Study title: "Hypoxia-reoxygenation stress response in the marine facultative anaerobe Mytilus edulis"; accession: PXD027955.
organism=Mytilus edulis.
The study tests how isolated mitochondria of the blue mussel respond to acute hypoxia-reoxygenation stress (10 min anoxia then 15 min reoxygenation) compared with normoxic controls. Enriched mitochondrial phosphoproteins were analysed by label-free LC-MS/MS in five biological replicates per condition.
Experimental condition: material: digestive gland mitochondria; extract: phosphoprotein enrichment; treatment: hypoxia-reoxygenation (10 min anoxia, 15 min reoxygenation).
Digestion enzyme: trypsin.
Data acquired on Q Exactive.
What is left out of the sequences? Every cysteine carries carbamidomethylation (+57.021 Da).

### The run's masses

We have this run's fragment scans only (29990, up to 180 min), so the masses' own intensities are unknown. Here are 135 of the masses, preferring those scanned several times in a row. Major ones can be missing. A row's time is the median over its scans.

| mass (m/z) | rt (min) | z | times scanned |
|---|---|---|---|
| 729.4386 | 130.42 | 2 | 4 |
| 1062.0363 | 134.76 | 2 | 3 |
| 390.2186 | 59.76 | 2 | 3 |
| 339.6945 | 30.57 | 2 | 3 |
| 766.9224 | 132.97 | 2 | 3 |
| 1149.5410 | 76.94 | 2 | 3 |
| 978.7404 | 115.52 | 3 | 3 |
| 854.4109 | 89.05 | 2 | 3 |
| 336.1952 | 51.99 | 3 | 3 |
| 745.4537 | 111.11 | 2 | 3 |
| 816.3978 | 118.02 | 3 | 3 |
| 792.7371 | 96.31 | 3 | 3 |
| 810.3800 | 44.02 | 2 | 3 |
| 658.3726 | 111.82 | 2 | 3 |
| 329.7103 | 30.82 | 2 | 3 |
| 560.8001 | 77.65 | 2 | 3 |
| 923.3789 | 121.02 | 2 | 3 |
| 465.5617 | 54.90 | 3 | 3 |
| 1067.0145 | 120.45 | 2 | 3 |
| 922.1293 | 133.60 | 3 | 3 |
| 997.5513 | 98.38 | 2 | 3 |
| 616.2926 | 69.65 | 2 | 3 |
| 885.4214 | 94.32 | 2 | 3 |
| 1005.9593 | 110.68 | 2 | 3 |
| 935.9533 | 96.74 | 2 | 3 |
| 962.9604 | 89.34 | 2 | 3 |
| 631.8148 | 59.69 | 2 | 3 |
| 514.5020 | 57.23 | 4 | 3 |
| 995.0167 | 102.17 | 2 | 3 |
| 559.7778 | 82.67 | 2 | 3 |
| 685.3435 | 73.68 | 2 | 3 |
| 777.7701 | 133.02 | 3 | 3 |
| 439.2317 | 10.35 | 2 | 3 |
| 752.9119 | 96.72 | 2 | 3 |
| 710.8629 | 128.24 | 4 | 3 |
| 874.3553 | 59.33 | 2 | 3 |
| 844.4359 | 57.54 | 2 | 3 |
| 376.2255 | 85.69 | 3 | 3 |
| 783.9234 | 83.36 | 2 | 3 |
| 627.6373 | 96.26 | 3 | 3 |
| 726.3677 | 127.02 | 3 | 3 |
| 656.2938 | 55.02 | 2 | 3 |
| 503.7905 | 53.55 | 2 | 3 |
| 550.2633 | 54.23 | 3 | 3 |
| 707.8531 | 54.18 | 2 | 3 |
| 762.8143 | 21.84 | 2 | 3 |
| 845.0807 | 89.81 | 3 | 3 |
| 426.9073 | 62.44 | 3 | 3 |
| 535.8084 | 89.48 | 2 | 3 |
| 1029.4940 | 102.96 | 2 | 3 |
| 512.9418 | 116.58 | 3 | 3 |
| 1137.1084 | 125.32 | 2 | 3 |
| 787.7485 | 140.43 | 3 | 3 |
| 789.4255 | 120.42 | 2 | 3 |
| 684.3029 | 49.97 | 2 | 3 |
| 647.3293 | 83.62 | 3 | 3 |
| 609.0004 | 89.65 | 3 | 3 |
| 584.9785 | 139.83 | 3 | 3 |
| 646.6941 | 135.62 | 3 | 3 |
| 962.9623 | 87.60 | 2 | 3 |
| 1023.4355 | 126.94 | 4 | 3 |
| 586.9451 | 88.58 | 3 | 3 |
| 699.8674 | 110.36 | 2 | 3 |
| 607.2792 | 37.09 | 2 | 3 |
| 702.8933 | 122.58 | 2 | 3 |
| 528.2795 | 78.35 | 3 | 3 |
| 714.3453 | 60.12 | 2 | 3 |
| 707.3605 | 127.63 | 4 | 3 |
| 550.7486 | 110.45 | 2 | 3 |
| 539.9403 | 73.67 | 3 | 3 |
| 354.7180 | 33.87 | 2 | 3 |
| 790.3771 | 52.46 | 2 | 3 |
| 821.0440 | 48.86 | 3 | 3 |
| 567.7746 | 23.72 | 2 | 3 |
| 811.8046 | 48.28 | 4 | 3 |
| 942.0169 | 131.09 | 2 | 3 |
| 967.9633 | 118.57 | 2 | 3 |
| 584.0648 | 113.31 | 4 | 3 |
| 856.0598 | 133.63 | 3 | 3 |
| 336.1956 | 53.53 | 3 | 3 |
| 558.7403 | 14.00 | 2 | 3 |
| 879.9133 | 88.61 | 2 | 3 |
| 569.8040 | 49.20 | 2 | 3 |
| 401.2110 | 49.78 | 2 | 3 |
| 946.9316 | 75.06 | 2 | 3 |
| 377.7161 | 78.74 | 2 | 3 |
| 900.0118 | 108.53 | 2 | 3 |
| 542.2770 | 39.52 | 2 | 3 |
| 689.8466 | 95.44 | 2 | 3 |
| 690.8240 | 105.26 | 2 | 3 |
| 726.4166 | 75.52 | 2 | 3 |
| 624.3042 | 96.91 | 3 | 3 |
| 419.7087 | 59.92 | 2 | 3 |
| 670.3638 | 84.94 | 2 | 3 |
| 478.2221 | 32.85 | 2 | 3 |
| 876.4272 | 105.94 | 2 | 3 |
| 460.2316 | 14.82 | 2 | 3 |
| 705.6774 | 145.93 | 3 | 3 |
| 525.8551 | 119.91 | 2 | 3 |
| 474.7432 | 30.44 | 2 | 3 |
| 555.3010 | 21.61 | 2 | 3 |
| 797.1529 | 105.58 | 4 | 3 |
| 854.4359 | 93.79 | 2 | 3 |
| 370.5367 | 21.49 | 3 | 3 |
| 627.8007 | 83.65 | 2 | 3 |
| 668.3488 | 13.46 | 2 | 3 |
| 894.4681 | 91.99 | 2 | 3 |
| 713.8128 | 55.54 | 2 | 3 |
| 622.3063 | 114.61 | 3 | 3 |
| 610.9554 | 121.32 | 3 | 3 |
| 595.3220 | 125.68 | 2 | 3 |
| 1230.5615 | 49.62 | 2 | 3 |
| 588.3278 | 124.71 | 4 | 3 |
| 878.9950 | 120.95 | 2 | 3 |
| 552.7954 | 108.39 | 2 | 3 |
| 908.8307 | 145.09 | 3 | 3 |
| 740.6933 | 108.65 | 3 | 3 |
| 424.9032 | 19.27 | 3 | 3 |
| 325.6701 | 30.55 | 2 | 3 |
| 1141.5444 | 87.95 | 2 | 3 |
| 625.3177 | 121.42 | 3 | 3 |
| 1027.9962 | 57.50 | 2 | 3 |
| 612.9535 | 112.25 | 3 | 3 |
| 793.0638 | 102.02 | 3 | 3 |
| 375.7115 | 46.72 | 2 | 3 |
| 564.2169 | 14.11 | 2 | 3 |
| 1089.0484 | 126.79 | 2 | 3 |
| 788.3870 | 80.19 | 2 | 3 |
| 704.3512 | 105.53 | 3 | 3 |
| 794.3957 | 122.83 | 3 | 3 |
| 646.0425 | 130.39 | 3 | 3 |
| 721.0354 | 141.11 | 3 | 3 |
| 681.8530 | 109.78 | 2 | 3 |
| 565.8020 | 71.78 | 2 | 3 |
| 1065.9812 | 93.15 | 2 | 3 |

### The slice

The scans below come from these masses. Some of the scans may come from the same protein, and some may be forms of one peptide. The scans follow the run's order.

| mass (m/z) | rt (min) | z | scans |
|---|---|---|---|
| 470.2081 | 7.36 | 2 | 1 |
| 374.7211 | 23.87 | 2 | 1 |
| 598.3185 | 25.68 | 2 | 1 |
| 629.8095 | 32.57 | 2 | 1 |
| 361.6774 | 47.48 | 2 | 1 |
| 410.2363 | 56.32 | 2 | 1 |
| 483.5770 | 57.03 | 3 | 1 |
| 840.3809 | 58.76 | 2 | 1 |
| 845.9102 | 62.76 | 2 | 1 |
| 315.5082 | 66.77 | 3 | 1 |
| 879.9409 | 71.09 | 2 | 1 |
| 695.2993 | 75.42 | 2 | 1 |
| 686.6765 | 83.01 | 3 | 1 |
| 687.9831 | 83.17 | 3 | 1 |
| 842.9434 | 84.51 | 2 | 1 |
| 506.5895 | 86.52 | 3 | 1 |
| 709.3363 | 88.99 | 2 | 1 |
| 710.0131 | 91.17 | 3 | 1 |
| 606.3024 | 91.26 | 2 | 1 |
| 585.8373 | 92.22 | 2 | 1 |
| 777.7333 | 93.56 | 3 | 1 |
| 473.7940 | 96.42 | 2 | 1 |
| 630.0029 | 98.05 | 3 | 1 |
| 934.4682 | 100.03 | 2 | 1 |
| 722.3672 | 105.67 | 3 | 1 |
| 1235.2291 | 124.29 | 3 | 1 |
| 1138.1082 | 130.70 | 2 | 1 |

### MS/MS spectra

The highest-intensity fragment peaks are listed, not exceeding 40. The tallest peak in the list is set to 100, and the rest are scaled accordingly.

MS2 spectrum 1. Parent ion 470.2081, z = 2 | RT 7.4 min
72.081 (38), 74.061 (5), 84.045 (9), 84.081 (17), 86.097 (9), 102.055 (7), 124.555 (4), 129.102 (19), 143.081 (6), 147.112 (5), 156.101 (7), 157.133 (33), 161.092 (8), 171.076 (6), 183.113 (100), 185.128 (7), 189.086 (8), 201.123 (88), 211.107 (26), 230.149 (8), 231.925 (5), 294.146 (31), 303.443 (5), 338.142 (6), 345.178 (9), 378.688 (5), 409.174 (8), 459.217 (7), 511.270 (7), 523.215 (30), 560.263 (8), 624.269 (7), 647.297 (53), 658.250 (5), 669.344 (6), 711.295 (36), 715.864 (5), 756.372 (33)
First choice: EVSTNDM(ox)K (0.99)
Matched peaks: 201.123 a2; 647.297 y6-CH4SO; 72.081 immonium V; 711.295 y6; 294.146 y2; 523.215 y4; 211.107 b2-H2O; 129.102 y1-H2O; 84.081 immonium K-NH3; 345.178 y3-CH4SO; 84.045 immonium E-H2O; 230.149 y2-CH4SO; 409.174 y3; 161.092 ST-CO internal; 560.263 y5-CH4SO; 189.086 ST internal; 624.269 y5; 102.055 a1; 459.217 y4-CH4SO; 171.076 ST-H2O internal; 147.112 y1; 74.061 immonium T

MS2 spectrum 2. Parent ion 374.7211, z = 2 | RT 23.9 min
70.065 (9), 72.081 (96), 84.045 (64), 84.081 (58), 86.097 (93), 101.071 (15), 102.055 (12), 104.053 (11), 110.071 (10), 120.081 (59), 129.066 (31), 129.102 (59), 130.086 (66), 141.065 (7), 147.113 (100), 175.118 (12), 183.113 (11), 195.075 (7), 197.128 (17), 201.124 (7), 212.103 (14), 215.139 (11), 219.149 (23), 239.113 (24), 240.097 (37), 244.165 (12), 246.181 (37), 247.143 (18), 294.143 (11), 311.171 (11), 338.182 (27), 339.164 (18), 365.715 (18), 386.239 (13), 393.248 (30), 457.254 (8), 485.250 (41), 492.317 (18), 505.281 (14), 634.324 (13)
First choice: AGQVVFK (0.90)
Matched peaks: 147.113 y1; 72.081 immonium V; 130.086 y1-NH3; 84.045 immonium Q-NH3; 129.102 y1-H2O; 120.081 immonium F; 84.081 immonium K-NH3; 240.097 b3-NH3; 129.066 b2; 393.248 y3; 338.182 b4-H2O; 239.113 b3-H2O; 219.149 VF-CO internal; 365.715 precursor-H2O^2; 247.143 VF internal; 492.317 y4; 339.164 b4-NH3; 101.071 a2

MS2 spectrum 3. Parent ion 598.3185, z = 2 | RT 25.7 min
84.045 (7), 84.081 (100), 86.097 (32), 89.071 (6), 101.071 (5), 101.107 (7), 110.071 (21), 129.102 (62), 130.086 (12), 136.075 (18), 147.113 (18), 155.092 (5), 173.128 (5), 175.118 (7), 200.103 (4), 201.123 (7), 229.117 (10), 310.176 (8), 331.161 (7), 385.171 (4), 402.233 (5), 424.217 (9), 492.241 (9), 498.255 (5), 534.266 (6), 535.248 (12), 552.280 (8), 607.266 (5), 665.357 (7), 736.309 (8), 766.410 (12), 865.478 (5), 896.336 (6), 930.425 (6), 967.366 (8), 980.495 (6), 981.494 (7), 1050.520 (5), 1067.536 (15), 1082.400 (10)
First choice: KSDVTIQNYK (0.99)
Matched peaks: 84.081 immonium K-NH3; 129.102 y1-H2O; 86.097 immonium L/I; 147.113 y1; 136.075 immonium Y; 1067.536 y9; 766.410 y6; 535.248 y4-NH3; 130.086 y1-NH3; 424.217 y3; 310.176 y2; 552.280 y4; 331.161 b3; 84.045 immonium Q-NH3; 665.357 y5; 981.494 y8+i; 101.107 a1; 534.266 y9^2; 980.495 y8; 101.071 immonium Q; 1050.520 y9-NH3; 865.478 y7

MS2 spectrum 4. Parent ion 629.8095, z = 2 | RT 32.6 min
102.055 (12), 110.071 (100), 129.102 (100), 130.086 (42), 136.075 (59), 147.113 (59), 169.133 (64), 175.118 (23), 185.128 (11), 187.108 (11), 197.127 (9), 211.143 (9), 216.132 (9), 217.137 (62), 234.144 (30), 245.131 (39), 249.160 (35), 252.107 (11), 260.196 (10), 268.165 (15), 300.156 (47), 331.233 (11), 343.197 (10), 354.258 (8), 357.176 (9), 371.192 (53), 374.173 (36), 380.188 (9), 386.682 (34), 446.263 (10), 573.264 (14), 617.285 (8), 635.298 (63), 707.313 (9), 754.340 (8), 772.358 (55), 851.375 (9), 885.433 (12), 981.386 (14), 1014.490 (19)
First choice: LMELHGEGSASK (0.99)
Matched peaks: 129.102 y1-H2O; 110.071 immonium H; 635.298 y7; 217.137 a2; 147.113 y1; 772.358 y8; 130.086 y1-NH3; 245.131 b2; 374.173 b3; 386.682 y8^2; 234.144 y2; 1014.490 y10; 573.264 y11^2; 102.055 immonium E; 885.433 y9; 216.132 y2-H2O; 380.188 ELH internal; 754.340 y8-H2O; 617.285 y7-H2O

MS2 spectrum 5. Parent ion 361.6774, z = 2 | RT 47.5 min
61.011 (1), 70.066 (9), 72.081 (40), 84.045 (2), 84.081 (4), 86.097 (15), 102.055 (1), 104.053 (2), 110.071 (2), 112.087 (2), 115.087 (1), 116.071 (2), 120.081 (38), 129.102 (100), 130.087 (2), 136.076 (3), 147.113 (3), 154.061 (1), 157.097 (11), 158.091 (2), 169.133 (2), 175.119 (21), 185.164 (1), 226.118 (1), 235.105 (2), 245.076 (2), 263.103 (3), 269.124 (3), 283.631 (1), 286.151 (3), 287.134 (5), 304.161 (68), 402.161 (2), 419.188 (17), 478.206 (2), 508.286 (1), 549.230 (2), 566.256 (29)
First choice: unassigned

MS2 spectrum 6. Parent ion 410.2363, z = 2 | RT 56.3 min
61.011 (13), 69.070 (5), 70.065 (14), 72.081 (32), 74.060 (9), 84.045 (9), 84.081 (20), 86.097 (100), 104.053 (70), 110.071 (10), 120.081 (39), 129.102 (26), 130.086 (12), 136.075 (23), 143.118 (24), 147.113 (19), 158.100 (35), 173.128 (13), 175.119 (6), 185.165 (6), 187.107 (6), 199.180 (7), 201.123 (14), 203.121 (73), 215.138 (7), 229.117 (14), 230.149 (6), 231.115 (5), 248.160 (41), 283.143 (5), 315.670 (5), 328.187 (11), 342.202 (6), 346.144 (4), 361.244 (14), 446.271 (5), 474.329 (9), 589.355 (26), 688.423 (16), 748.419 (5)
First choice: MVDIITK (0.99)
Matched peaks: 86.097 immonium L/I; 203.121 a2; 104.053 immonium M; 248.160 y2; 72.081 immonium V; 589.355 y5; 129.102 y1-H2O; 84.081 immonium K-NH3; 147.113 y1; 688.423 y6; 201.123 DI-CO internal; 229.117 DI internal; 361.244 y3; 130.086 y1-NH3; 328.187 VDI internal; 474.329 y4; 74.060 immonium T; 215.138 IT internal; 230.149 y2-H2O; 342.202 DII internal; 231.115 b2; 346.144 b3

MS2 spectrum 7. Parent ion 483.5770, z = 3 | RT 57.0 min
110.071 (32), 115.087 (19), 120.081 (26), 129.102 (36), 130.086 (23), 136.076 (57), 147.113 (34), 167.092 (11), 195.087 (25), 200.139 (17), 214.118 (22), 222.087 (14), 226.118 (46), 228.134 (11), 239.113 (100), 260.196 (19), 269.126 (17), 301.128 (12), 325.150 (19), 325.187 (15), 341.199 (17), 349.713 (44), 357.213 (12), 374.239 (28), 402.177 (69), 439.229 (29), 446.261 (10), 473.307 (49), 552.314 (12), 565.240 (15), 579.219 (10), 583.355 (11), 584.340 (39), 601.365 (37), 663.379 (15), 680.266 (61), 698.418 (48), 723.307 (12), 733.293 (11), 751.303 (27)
First choice: THYYDAPQVNIK (0.99)
Matched peaks: 239.113 b2; 402.177 b3; 680.266 b5; 136.076 immonium Y; 473.307 y4; 698.418 y6; 226.118 PQ internal; 349.713 y6^2; 584.340 y5-NH3; 601.365 y5; 129.102 y1-H2O; 147.113 y1; 110.071 immonium H; 439.229 PQVN internal; 374.239 y3; 751.303 b6; 130.086 y1-NH3; 214.118 VN internal; 260.196 y2; 341.199 y6-NH3^2; 200.139 QV-CO internal; 565.240 b4; 325.187 PQV internal; 723.307 a6; 357.213 y3-NH3; 552.314 PQVNI internal; 301.128 HY internal; 733.293 b6-H2O; 228.134 QV internal; 579.219 HYYD internal

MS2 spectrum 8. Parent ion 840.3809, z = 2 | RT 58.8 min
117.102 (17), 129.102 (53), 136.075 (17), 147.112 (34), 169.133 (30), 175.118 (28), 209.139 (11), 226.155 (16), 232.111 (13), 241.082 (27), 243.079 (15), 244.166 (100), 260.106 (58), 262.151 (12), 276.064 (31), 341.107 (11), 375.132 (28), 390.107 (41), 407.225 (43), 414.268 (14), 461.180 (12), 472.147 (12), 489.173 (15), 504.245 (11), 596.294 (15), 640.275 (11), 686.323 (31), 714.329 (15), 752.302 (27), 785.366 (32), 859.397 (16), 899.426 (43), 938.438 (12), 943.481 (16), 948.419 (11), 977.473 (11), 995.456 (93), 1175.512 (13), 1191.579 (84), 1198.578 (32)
First choice: VCDNPVGCSNVAYPK (0.99)
Matched peaks: 244.166 y2; 995.456 y9; 1191.579 y11; 260.106 b2; 129.102 y1-H2O; 407.225 y3; 390.107 CDN internal; 147.112 y1; 276.064 CD internal; 375.132 b3; 136.075 immonium Y; 226.155 y2-H2O; 596.294 y11^2; 489.173 b4; 232.111 a2; 461.180 a4; 938.438 y8; 472.147 b4-NH3

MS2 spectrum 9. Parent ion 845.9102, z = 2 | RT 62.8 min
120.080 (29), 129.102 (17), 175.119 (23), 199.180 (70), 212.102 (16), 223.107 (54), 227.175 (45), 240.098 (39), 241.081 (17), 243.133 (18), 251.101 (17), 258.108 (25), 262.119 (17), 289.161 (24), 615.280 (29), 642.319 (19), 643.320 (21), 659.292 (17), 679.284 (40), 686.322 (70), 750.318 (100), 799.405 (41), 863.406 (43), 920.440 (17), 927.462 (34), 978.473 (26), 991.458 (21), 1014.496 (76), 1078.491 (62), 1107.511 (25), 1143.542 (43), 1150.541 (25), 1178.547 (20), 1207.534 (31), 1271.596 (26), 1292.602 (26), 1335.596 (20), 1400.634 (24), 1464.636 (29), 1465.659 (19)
First choice: ILEQESQIANM(ox)ENR (0.99)
Matched peaks: 750.318 y6; 1014.496 y9-CH4SO; 199.180 a2; 686.322 y6-CH4SO; 1078.491 y9; 227.175 b2; 1143.542 y10-CH4SO; 863.406 y7; 799.405 y7-CH4SO; 679.284 y5; 927.462 y8-CH4SO; 1207.534 y10; 615.280 y5-CH4SO; 1464.636 y12; 1271.596 y11-CH4SO; 289.161 y2; 1400.634 y12-CH4SO; 175.119 y1; 991.458 y8; 1335.596 y11; 659.292 y11-H2O^2

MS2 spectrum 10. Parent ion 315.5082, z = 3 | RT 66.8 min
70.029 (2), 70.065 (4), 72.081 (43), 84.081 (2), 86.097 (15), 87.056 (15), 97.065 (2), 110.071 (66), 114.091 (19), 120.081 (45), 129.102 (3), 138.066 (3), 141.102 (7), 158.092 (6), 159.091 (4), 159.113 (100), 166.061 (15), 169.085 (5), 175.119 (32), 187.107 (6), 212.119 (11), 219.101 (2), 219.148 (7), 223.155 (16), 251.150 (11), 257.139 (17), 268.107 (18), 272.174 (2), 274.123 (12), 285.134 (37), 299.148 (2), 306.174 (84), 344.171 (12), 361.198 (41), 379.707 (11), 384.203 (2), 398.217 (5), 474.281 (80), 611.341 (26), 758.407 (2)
First choice: SVFHIWR (0.99)
Matched peaks: 159.113 a2; 306.174 y4^2; 474.281 y3; 110.071 immonium H; 120.081 immonium F; 72.081 immonium V; 361.198 y2; 285.134 FH internal; 175.119 y1; 611.341 y4; 257.139 FH-CO internal; 223.155 HI-CO internal; 86.097 immonium L/I; 344.171 y2-NH3; 251.150 HI internal; 379.707 y5^2; 158.092 y1-NH3; 187.107 b2; 398.217 FHI internal; 159.091 immonium W; 758.407 y5; 384.203 VFH internal

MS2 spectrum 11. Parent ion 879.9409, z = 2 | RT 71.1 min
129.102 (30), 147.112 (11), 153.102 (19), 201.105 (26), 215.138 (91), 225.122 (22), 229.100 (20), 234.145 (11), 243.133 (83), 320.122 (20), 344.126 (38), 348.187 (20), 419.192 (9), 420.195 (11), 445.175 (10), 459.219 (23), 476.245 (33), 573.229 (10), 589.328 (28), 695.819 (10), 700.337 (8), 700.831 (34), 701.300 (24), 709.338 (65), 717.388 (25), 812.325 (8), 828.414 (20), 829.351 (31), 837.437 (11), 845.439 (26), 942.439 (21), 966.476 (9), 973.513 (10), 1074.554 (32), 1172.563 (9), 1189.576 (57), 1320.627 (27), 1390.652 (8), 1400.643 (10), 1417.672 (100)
First choice: ELVPMDTQQQIQNSK (0.99)
Matched peaks: 1417.672 y12; 215.138 a2; 243.133 b2; 709.338 y12^2; 1189.576 y10; 344.126 PMD internal; 700.831 y12-NH3^2; 476.245 y4; 1074.554 y9; 129.102 y1-H2O; 589.328 y5; 1320.627 y11; 845.439 y7; 201.105 PM-CO internal; 717.388 y6; 459.219 y4-NH3; 225.122 b2-H2O; 348.187 y3; 828.414 y7-NH3; 229.100 PM internal; 147.112 y1; 234.145 y2; 573.229 PMDTQ internal; 445.175 PMDT internal; 1400.643 y12-NH3; 973.513 y8; 1172.563 y10-NH3; 700.337 y12-H2O^2

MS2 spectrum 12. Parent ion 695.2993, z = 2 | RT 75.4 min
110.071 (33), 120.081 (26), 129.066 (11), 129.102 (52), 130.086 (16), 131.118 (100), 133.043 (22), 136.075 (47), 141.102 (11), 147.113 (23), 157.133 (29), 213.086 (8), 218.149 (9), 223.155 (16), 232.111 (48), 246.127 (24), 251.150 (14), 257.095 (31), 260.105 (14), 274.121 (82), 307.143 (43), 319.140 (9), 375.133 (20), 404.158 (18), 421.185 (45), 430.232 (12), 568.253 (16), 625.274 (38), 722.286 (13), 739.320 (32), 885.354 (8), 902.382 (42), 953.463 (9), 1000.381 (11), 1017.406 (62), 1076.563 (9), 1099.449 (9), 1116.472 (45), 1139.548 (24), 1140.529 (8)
First choice: LCVDYNGFNCK (0.99)
Matched peaks: 274.121 b2; 1017.406 y8; 129.102 y1-H2O; 232.111 CV-CO internal; 136.075 immonium Y; 1116.472 y9; 421.185 y3; 307.143 y2; 902.382 y7; 625.274 y5; 739.320 y6; 120.081 immonium F; 246.127 a2; 147.113 y1; 133.043 immonium C(cam); 375.133 CVD internal; 404.158 y3-NH3; 568.253 y4; 130.086 y1-NH3; 260.105 CV internal; 722.286 y6-NH3; 1000.381 y8-NH3; 319.140 NGF internal; 1099.449 y9-NH3; 885.354 y7-NH3

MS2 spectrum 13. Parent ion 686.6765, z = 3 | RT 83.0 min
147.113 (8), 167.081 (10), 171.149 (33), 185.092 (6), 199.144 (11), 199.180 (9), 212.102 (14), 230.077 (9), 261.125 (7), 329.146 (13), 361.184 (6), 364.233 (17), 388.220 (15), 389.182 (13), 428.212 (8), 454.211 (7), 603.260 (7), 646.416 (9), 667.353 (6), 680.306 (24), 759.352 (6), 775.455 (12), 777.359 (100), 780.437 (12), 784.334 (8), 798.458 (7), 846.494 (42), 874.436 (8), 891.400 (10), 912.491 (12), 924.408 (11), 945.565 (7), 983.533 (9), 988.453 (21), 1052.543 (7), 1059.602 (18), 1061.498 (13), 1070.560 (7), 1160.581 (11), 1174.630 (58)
First choice: LLHFSSLNASPNPPECFK (0.99)
Matched peaks: 777.359 y6; 680.306 y5; 988.453 y8; 364.233 b3; 212.102 PN internal; 389.182 y6^2; 780.437 b7-H2O; 912.491 b8; 167.081 SP-H2O internal; 891.400 y7; 199.180 a2; 983.533 b9; 147.113 y1; 1052.543 b10-H2O; 1070.560 b10; 454.211 y3; 185.092 SP internal; 667.353 b6-H2O; 759.352 y6-H2O

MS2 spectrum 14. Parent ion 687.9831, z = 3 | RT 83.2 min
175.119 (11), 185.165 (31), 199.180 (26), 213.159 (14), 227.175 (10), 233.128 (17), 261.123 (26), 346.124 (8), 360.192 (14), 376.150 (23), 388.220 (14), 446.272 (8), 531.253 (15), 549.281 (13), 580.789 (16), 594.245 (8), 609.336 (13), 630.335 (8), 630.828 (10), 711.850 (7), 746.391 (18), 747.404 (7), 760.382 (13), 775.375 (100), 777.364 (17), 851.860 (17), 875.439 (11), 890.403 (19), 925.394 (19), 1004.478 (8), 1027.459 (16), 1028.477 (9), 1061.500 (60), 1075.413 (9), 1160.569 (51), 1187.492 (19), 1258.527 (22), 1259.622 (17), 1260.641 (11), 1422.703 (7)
First choice: VLFTEDVACHDPETCIR (0.99)
Matched peaks: 775.375 y6; 185.165 a2; 1258.527 y10; 1187.492 y9; 925.394 y15^2; 890.403 y7; 851.860 y14^2; 1027.459 y8; 213.159 b2; 549.281 y4; 175.119 y1; 346.124 TED internal; 594.245 y9^2

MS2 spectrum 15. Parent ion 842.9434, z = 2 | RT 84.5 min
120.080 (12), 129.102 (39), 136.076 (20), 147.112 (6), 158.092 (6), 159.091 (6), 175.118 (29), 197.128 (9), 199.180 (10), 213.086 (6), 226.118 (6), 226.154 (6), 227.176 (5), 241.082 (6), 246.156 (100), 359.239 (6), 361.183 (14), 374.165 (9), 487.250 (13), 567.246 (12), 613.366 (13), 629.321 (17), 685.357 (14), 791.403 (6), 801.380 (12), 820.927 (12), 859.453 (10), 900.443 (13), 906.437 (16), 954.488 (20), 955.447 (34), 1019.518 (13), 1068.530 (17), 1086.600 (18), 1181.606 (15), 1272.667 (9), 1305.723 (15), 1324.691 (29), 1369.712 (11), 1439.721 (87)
First choice: TGSQIILPWRGDDAR (0.90)
Matched peaks: 246.156 y2; 1439.721 b13; 175.118 y1; 1324.691 b12; 1068.530 y9-NH3; 1181.606 y10-NH3; 361.183 y3; 487.250 b5; 199.180 II-CO internal; 374.165 b4; 159.091 immonium W; 158.092 y1-NH3; 227.176 II internal

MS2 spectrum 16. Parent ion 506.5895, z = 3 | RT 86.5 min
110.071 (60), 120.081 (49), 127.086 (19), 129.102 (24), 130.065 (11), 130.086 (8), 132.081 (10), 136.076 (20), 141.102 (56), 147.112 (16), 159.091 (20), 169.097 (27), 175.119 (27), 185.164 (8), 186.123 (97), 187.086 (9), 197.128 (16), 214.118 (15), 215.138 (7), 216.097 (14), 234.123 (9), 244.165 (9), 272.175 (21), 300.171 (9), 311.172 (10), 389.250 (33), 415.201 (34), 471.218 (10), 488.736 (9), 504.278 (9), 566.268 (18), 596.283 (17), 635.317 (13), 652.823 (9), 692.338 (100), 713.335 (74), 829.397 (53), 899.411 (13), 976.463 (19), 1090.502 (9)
First choice: NVLTNFHGMDLTR (0.99)
Matched peaks: 692.338 y6; 186.123 a2; 110.071 immonium H; 829.397 y7; 120.081 immonium F; 415.201 y7^2; 389.250 y3; 175.119 y1; 976.463 y8; 596.283 y10^2; 197.128 LT-H2O internal; 214.118 b2; 216.097 TN internal; 635.317 y5; 652.823 y11^2; 1090.502 y9; 504.278 y4; 488.736 y8^2; 215.138 LT internal

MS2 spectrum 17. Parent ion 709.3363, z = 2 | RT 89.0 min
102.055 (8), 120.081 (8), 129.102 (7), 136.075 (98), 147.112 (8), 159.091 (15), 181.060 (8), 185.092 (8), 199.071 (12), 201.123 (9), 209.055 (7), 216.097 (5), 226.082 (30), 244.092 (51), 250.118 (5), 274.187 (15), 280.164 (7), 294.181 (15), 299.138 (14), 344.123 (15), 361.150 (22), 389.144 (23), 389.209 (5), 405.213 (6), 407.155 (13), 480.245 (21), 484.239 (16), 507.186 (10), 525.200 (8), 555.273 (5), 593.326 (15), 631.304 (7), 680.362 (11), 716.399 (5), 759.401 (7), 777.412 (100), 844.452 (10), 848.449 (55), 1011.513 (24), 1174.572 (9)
First choice: ENYYAPSLGEFK (0.99)
Matched peaks: 777.412 y7; 136.075 immonium Y; 848.449 y8; 244.092 b2; 226.082 b2-H2O; 1011.513 y9; 389.144 b3-H2O; 480.245 y4; 484.239 PSLGE internal; 593.326 y5; 294.181 y2; 407.155 b3; 680.362 y6; 1174.572 y10; 201.123 SL internal; 102.055 a1; 185.092 PS internal; 147.112 y1; 120.081 immonium F; 631.304 PSLGEF internal; 759.401 y7-H2O; 129.102 y1-H2O; 405.213 y3-H2O; 216.097 a2; 389.209 y7^2

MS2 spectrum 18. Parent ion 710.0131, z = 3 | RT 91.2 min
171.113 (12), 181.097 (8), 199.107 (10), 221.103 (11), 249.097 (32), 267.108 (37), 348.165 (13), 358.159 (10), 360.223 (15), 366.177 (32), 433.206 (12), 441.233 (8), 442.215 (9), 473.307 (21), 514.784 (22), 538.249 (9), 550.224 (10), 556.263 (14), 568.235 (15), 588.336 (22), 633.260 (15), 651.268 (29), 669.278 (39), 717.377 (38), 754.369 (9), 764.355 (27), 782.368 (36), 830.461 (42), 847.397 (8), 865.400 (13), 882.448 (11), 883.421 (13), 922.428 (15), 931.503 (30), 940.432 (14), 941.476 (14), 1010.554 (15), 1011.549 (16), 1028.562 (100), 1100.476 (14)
First choice: EHVSDTLTGCPTLEDLNVK (0.99)
Matched peaks: 1028.562 y9; 830.461 y7; 669.278 b6; 717.377 y6; 267.108 b2; 782.368 b7; 249.097 b2-H2O; 366.177 b3; 931.503 y8; 651.268 b6-H2O; 764.355 b7-H2O; 588.336 y5; 514.784 y9^2; 473.307 y4; 1011.549 y9-H2O+i; 1010.554 y9-H2O; 922.428 b9-H2O; 568.235 b5; 360.223 y3; 940.432 b9; 556.263 PTLED internal; 1100.476 b10; 865.400 b8-H2O; 883.421 b8; 348.165 b3-H2O; 171.113 PT-CO internal; 433.206 b8-H2O^2; 199.107 PT internal; 550.224 b5-H2O; 358.159 LED internal; 754.369 a7; 442.215 b8^2; 441.233 PTLE internal; 181.097 PT-H2O internal

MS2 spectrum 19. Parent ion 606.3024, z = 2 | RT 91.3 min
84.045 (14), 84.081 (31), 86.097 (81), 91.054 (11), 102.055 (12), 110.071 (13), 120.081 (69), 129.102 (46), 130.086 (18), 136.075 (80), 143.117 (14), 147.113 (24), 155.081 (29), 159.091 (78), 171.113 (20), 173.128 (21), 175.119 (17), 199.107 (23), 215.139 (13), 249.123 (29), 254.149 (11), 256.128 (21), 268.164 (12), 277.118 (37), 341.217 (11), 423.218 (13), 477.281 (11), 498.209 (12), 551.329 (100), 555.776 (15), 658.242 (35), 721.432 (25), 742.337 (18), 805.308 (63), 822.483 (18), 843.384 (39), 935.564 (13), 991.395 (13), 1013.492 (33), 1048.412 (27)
First choice: TPGITGFDFEK (0.99)
Matched peaks: 86.097 immonium L/I; 120.081 immonium F; 129.102 y1-H2O; 843.384 y7; 1013.492 y9; 84.081 immonium K-NH3; 147.113 y1; 199.107 b2; 256.128 b3; 171.113 a2; 130.086 y1-NH3; 742.337 y6; 555.776 y10^2; 84.045 immonium E-H2O; 423.218 y3; 102.055 immonium E; 268.164 PGI internal

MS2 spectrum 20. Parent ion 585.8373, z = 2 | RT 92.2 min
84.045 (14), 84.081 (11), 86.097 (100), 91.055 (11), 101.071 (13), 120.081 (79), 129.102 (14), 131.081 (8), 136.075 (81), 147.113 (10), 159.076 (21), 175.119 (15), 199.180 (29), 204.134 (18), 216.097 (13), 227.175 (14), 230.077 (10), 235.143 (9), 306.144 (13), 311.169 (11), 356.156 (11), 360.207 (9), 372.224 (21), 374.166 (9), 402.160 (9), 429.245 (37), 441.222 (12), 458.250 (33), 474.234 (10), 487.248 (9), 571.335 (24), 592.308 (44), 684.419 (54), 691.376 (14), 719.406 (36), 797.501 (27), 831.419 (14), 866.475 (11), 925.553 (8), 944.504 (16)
Against scan 15, this peptide measures about 514.21 Da lighter. Recurring here: that scan's b4, b5 and y1.
First choice: TGSQIILPWR (0.99)
Matched peaks: 86.097 immonium L/I; 684.419 y5; 458.250 y3; 797.501 y6; 571.335 y4; 159.076 b2; 175.119 y1; 84.045 immonium Q-NH3; 101.071 immonium Q; 441.222 y3-NH3; 356.156 b4-H2O; 487.248 b5; 374.166 b4; 925.553 y7; 131.081 a2

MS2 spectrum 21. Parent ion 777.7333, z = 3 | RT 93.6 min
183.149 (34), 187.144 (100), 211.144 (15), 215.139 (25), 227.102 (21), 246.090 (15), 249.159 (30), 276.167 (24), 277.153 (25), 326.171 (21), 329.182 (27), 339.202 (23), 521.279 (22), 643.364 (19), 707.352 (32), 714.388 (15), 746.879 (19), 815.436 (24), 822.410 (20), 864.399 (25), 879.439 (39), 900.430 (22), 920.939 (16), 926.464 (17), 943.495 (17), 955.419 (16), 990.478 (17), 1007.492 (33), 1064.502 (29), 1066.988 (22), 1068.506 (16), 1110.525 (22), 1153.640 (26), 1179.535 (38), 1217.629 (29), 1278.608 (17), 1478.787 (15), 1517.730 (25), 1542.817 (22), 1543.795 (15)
First choice: TINMNSKPEVPLQTAWM(ox)NLK (0.90)
Matched peaks: 187.144 a2; 879.439 y7; 1007.492 y8; 707.352 y5; 1217.629 y10; 329.182 b3; 1153.640 y10-CH4SO; 215.139 b2; 815.436 y7-CH4SO; 339.202 PLQ internal; 521.279 y4; 1542.817 y13; 326.171 PEV internal; 943.495 y8-CH4SO; 990.478 y8-NH3; 714.388 y6-CH4SO

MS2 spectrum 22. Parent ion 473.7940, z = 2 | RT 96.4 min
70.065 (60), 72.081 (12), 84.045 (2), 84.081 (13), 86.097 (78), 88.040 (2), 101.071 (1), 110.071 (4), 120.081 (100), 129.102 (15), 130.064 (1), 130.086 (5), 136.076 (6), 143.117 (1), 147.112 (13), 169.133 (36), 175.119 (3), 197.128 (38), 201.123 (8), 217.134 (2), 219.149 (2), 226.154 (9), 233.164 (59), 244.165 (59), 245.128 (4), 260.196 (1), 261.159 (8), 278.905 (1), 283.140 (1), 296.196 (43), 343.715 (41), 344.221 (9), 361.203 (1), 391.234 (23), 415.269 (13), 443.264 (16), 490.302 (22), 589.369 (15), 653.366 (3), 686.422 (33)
First choice: LFPVVFPK (0.99)
Matched peaks: 120.081 immonium F; 86.097 immonium L/I; 70.065 immonium P; 244.165 y2; 233.164 a2; 296.196 PVV internal; 343.715 y6^2; 197.128 PV internal; 169.133 PV-CO internal; 686.422 y6; 391.234 y3; 490.302 y4; 443.264 FPVV internal; 589.369 y5; 129.102 y1-H2O; 147.112 y1; 84.081 immonium K-NH3; 72.081 immonium V; 226.154 y2-H2O; 261.159 b2; 130.086 y1-NH3; 245.128 FP internal; 217.134 FP-CO internal

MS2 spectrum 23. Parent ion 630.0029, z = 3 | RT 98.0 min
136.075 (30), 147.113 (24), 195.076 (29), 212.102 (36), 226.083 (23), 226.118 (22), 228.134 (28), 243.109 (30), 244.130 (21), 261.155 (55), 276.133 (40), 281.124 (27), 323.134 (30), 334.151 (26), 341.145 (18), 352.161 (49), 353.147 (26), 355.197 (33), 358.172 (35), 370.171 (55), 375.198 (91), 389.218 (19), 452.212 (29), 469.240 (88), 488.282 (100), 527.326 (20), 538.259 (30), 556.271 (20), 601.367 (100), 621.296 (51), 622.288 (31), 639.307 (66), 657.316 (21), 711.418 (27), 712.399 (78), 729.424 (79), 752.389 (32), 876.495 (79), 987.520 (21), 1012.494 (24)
First choice: NPSAVSTLNQFQLLNNK (0.95)
Matched peaks: 601.367 y5; 488.282 y4; 375.198 y3; 469.240 b5; 729.424 y6; 876.495 y7; 712.399 y6-NH3; 639.307 b7-H2O; 370.171 b4; 261.155 y2; 352.161 b4-H2O; 276.133 QF internal; 212.102 b2; 358.172 y3-NH3; 355.197 PSAV internal; 752.389 b8-H2O; 243.109 NQ internal; 538.259 b6-H2O; 195.076 b2-NH3; 452.212 b5-NH3; 228.134 LN internal; 281.124 b3-H2O; 353.147 b4-NH3; 1012.494 b10; 147.113 y1; 244.130 y2-NH3; 657.316 b7; 987.520 y8-NH3; 556.271 b6; 389.218 FQL internal

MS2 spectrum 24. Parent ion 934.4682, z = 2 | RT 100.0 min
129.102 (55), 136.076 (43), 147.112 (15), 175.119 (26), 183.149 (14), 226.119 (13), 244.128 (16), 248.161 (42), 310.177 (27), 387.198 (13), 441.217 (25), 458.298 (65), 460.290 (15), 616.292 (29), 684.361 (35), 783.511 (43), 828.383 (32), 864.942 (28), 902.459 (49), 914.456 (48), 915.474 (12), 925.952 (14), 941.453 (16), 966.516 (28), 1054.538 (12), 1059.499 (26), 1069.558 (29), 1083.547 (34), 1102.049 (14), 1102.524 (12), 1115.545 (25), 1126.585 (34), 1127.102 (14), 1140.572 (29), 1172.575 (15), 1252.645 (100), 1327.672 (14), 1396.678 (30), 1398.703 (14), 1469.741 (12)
First choice: IDKDGSPTLLNCLMYK (0.99)
Matched peaks: 1252.645 y10; 129.102 y1-H2O; 136.076 immonium Y; 828.383 y6; 1396.678 y12; 616.292 b6; 310.177 y2; 441.217 y3; 941.453 y7; 147.112 y1; 925.952 precursor-NH3^2; 1054.538 y8

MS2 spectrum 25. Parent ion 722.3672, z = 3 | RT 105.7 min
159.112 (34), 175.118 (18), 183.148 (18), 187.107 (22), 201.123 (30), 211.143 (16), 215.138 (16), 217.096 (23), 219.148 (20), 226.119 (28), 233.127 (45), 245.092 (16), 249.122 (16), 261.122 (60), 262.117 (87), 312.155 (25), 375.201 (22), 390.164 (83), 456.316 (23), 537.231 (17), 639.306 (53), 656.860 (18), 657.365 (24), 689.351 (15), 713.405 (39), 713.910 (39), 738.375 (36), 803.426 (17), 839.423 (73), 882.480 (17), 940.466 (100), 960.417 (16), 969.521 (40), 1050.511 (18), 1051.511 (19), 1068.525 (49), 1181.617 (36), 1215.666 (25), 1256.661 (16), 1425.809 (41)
First choice: not identified

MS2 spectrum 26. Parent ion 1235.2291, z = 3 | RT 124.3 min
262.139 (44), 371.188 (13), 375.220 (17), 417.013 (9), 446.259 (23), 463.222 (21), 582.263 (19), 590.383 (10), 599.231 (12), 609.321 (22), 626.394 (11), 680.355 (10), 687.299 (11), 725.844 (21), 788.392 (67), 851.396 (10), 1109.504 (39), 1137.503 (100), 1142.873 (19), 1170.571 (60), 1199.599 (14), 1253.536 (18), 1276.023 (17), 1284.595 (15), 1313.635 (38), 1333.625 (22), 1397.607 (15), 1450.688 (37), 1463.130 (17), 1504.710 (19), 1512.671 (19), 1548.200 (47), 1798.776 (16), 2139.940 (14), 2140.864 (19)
First choice: YDFRPSGQWPYGNN(deam)DAAAEIHDFNTGVAYAIDK (0.45); else YDFRPSGQWPYGN(deam)NDAAAEIHDFNTGVAYAIDK (0.35)
Matched peaks for the first candidate: 1137.503 b9; 1548.200 b28^2; 262.139 y2; 1109.504 a9; 1313.635 y12; 1450.688 y13; 446.259 y4; 609.321 y5; 725.844 y13^2; 1512.671 b27^2; 582.263 b4; 2140.864 b19; 1253.536 b22^2; 1463.130 b26^2; 375.220 y3; 1798.776 b15; 1397.607 b11; 680.355 y6

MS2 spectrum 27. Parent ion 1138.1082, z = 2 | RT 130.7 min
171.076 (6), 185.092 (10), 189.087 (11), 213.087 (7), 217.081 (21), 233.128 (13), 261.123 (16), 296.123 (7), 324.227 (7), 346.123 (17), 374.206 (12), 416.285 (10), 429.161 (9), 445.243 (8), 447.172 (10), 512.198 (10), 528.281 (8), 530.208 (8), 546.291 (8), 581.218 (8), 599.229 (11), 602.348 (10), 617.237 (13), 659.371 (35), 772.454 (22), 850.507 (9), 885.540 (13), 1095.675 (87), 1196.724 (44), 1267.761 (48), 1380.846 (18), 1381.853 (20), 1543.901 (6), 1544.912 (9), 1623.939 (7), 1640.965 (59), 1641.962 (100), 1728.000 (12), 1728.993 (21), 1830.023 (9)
First choice: SEETTSPYLATPLLLGGEGIVK (0.99)
Matched peaks: 1641.962 y16+i; 1095.675 y11; 1640.965 y16; 1267.761 y13; 1196.724 y12; 659.371 y7; 772.454 y8; 217.081 b2; 1728.993 y17+i; 1381.853 y14+i; 1380.846 y14; 346.123 b3; 261.123 PY internal; 617.237 b6-H2O; 885.540 y9; 233.128 PY-CO internal; 1728.000 y17; 374.206 PYL internal; 189.087 a2; 416.285 y4; 185.092 SP internal; 447.172 b4; 602.348 y6; 1544.912 y15+i; 429.161 b4-H2O; 445.243 PYLA internal; 530.208 b5-H2O; 546.291 PYLAT internal; 1623.939 y16-NH3; 324.227 PLL internal; 1543.901 y15

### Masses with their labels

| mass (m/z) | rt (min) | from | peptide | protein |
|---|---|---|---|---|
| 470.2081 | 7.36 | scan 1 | EVSTNDM(ox)K | Small ribosomal subunit protein eS1 (A0A8S3S1Z5) |
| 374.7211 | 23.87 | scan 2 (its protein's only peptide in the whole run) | AGQVVFK | Palmitoyltransferase (A0A8S3QHW2) (rests on one peptide) |
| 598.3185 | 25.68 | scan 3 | KSDVTIQNYK | NADH dehydrogenase [ubiquinone] 1 alpha subcomplex subunit 9, mitochondrial (A0A8S3R5Y8) |
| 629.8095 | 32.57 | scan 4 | LMELHGEGSASK | Small ribosomal subunit protein eS1 (A0A8S3S1Z5) |
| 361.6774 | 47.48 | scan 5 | no label | - |
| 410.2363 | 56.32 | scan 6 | MVDIITK | Small ribosomal subunit protein eS1 (A0A8S3S1Z5) |
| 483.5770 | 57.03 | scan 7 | THYYDAPQVNIK | Apple domain-containing protein (A0A8S3UQX7) |
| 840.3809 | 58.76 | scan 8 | VCDNPVGCSNVAYPK | SLC5A11 (A0A8S3SZE4) |
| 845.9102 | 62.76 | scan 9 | ILEQESQIANM(ox)ENR | SNX8 (A0A8S3V4B8) |
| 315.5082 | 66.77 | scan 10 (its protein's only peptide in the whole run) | SVFHIWR | VIL1 (A0A8S3SZZ0) (rests on one peptide) |
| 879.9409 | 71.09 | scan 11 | ELVPMDTQQQIQNSK | SNX8 (A0A8S3V4B8) |
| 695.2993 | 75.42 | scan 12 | LCVDYNGFNCK | Apple domain-containing protein (A0A8S3UQX7) |
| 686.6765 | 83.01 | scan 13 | LLHFSSLNASPNPPECFK | NADH dehydrogenase [ubiquinone] 1 alpha subcomplex subunit 9, mitochondrial (A0A8S3R5Y8) |
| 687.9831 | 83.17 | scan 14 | VLFTEDVACHDPETCIR | SLC5A11 (A0A8S3SZE4) |
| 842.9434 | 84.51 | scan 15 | TGSQIILPWRGDDAR | NADH dehydrogenase [ubiquinone] 1 alpha subcomplex subunit 9, mitochondrial (A0A8S3R5Y8) |
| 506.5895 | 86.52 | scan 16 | NVLTNFHGMDLTR | Small ribosomal subunit protein eS1 (A0A8S3S1Z5) |
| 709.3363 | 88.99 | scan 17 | ENYYAPSLGEFK | NADH dehydrogenase [ubiquinone] 1 alpha subcomplex subunit 9, mitochondrial (A0A8S3R5Y8) |
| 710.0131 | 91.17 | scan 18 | EHVSDTLTGCPTLEDLNVK | NADH dehydrogenase [ubiquinone] 1 alpha subcomplex subunit 9, mitochondrial (A0A8S3R5Y8) |
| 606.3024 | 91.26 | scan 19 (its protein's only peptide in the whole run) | TPGITGFDFEK | XDH (A0A8S3UPP9) (rests on one peptide) |
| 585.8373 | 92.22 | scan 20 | TGSQIILPWR | NADH dehydrogenase [ubiquinone] 1 alpha subcomplex subunit 9, mitochondrial (A0A8S3R5Y8) |
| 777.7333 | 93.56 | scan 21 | TINMNSKPEVPLQTAWM(ox)NLK | Apple domain-containing protein (A0A8S3UQX7) |
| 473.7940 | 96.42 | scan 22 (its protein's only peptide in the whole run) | LFPVVFPK | Uncharacterized protein (A0A8S3SV90) (rests on one peptide) |
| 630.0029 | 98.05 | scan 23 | NPSAVSTLNQFQLLNNK | Apple domain-containing protein (A0A8S3UQX7) |
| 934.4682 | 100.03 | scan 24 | IDKDGSPTLLNCLMYK | Dolichyl-diphosphooligosaccharide--protein glycosyltransferase subunit STT3A (A0A8S3VH14) |
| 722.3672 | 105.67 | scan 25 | no label | - |
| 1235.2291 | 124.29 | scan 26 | YDFRPSGQWPYGNN(deam)DAAAEIHDFNTGVAYAIDK (site uncertain) | Apple domain-containing protein (A0A8S3UQX7) |
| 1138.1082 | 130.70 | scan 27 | SEETTSPYLATPLLLGGEGIVK | Malate dehydrogenase, mitochondrial (A0A8S3V8Q7) |

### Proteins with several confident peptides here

- Scans 1, 4, 6 and 16: 4 peptides of Small ribosomal subunit protein eS1 (MEDL_26476, A0A8S3S1Z5). These scans cover residues 95-107, 168-182 and 228-239 of its 613 residues.
- Scans 3, 13, 15, 17, 18 and 20: 6 peptides of NADH dehydrogenase [ubiquinone] 1 alpha subcomplex subunit 9, mitochondrial (MEDL_16880, A0A8S3R5Y8). These scans cover residues 31-40, 74-88, 162-179, 334-352 and 370-381 of its 397 residues.
- Scans 7, 12, 21, 23 and 26: 5 peptides of Apple domain-containing protein (MEDL_58046, A0A8S3UQX7). These scans cover residues 122-154, 446-465, 502-518, 619-629 and 645-656 of its 823 residues.
- Scans 8 and 14: 2 peptides of SLC5A11 (MEDL_37269, A0A8S3SZE4). These scans cover residues 110-141 of its 541 residues.
- Scans 9 and 11: 2 peptides of SNX8 (MEDL_64575, A0A8S3V4B8). These scans cover residues 86-100 and 217-230 of its 314 residues.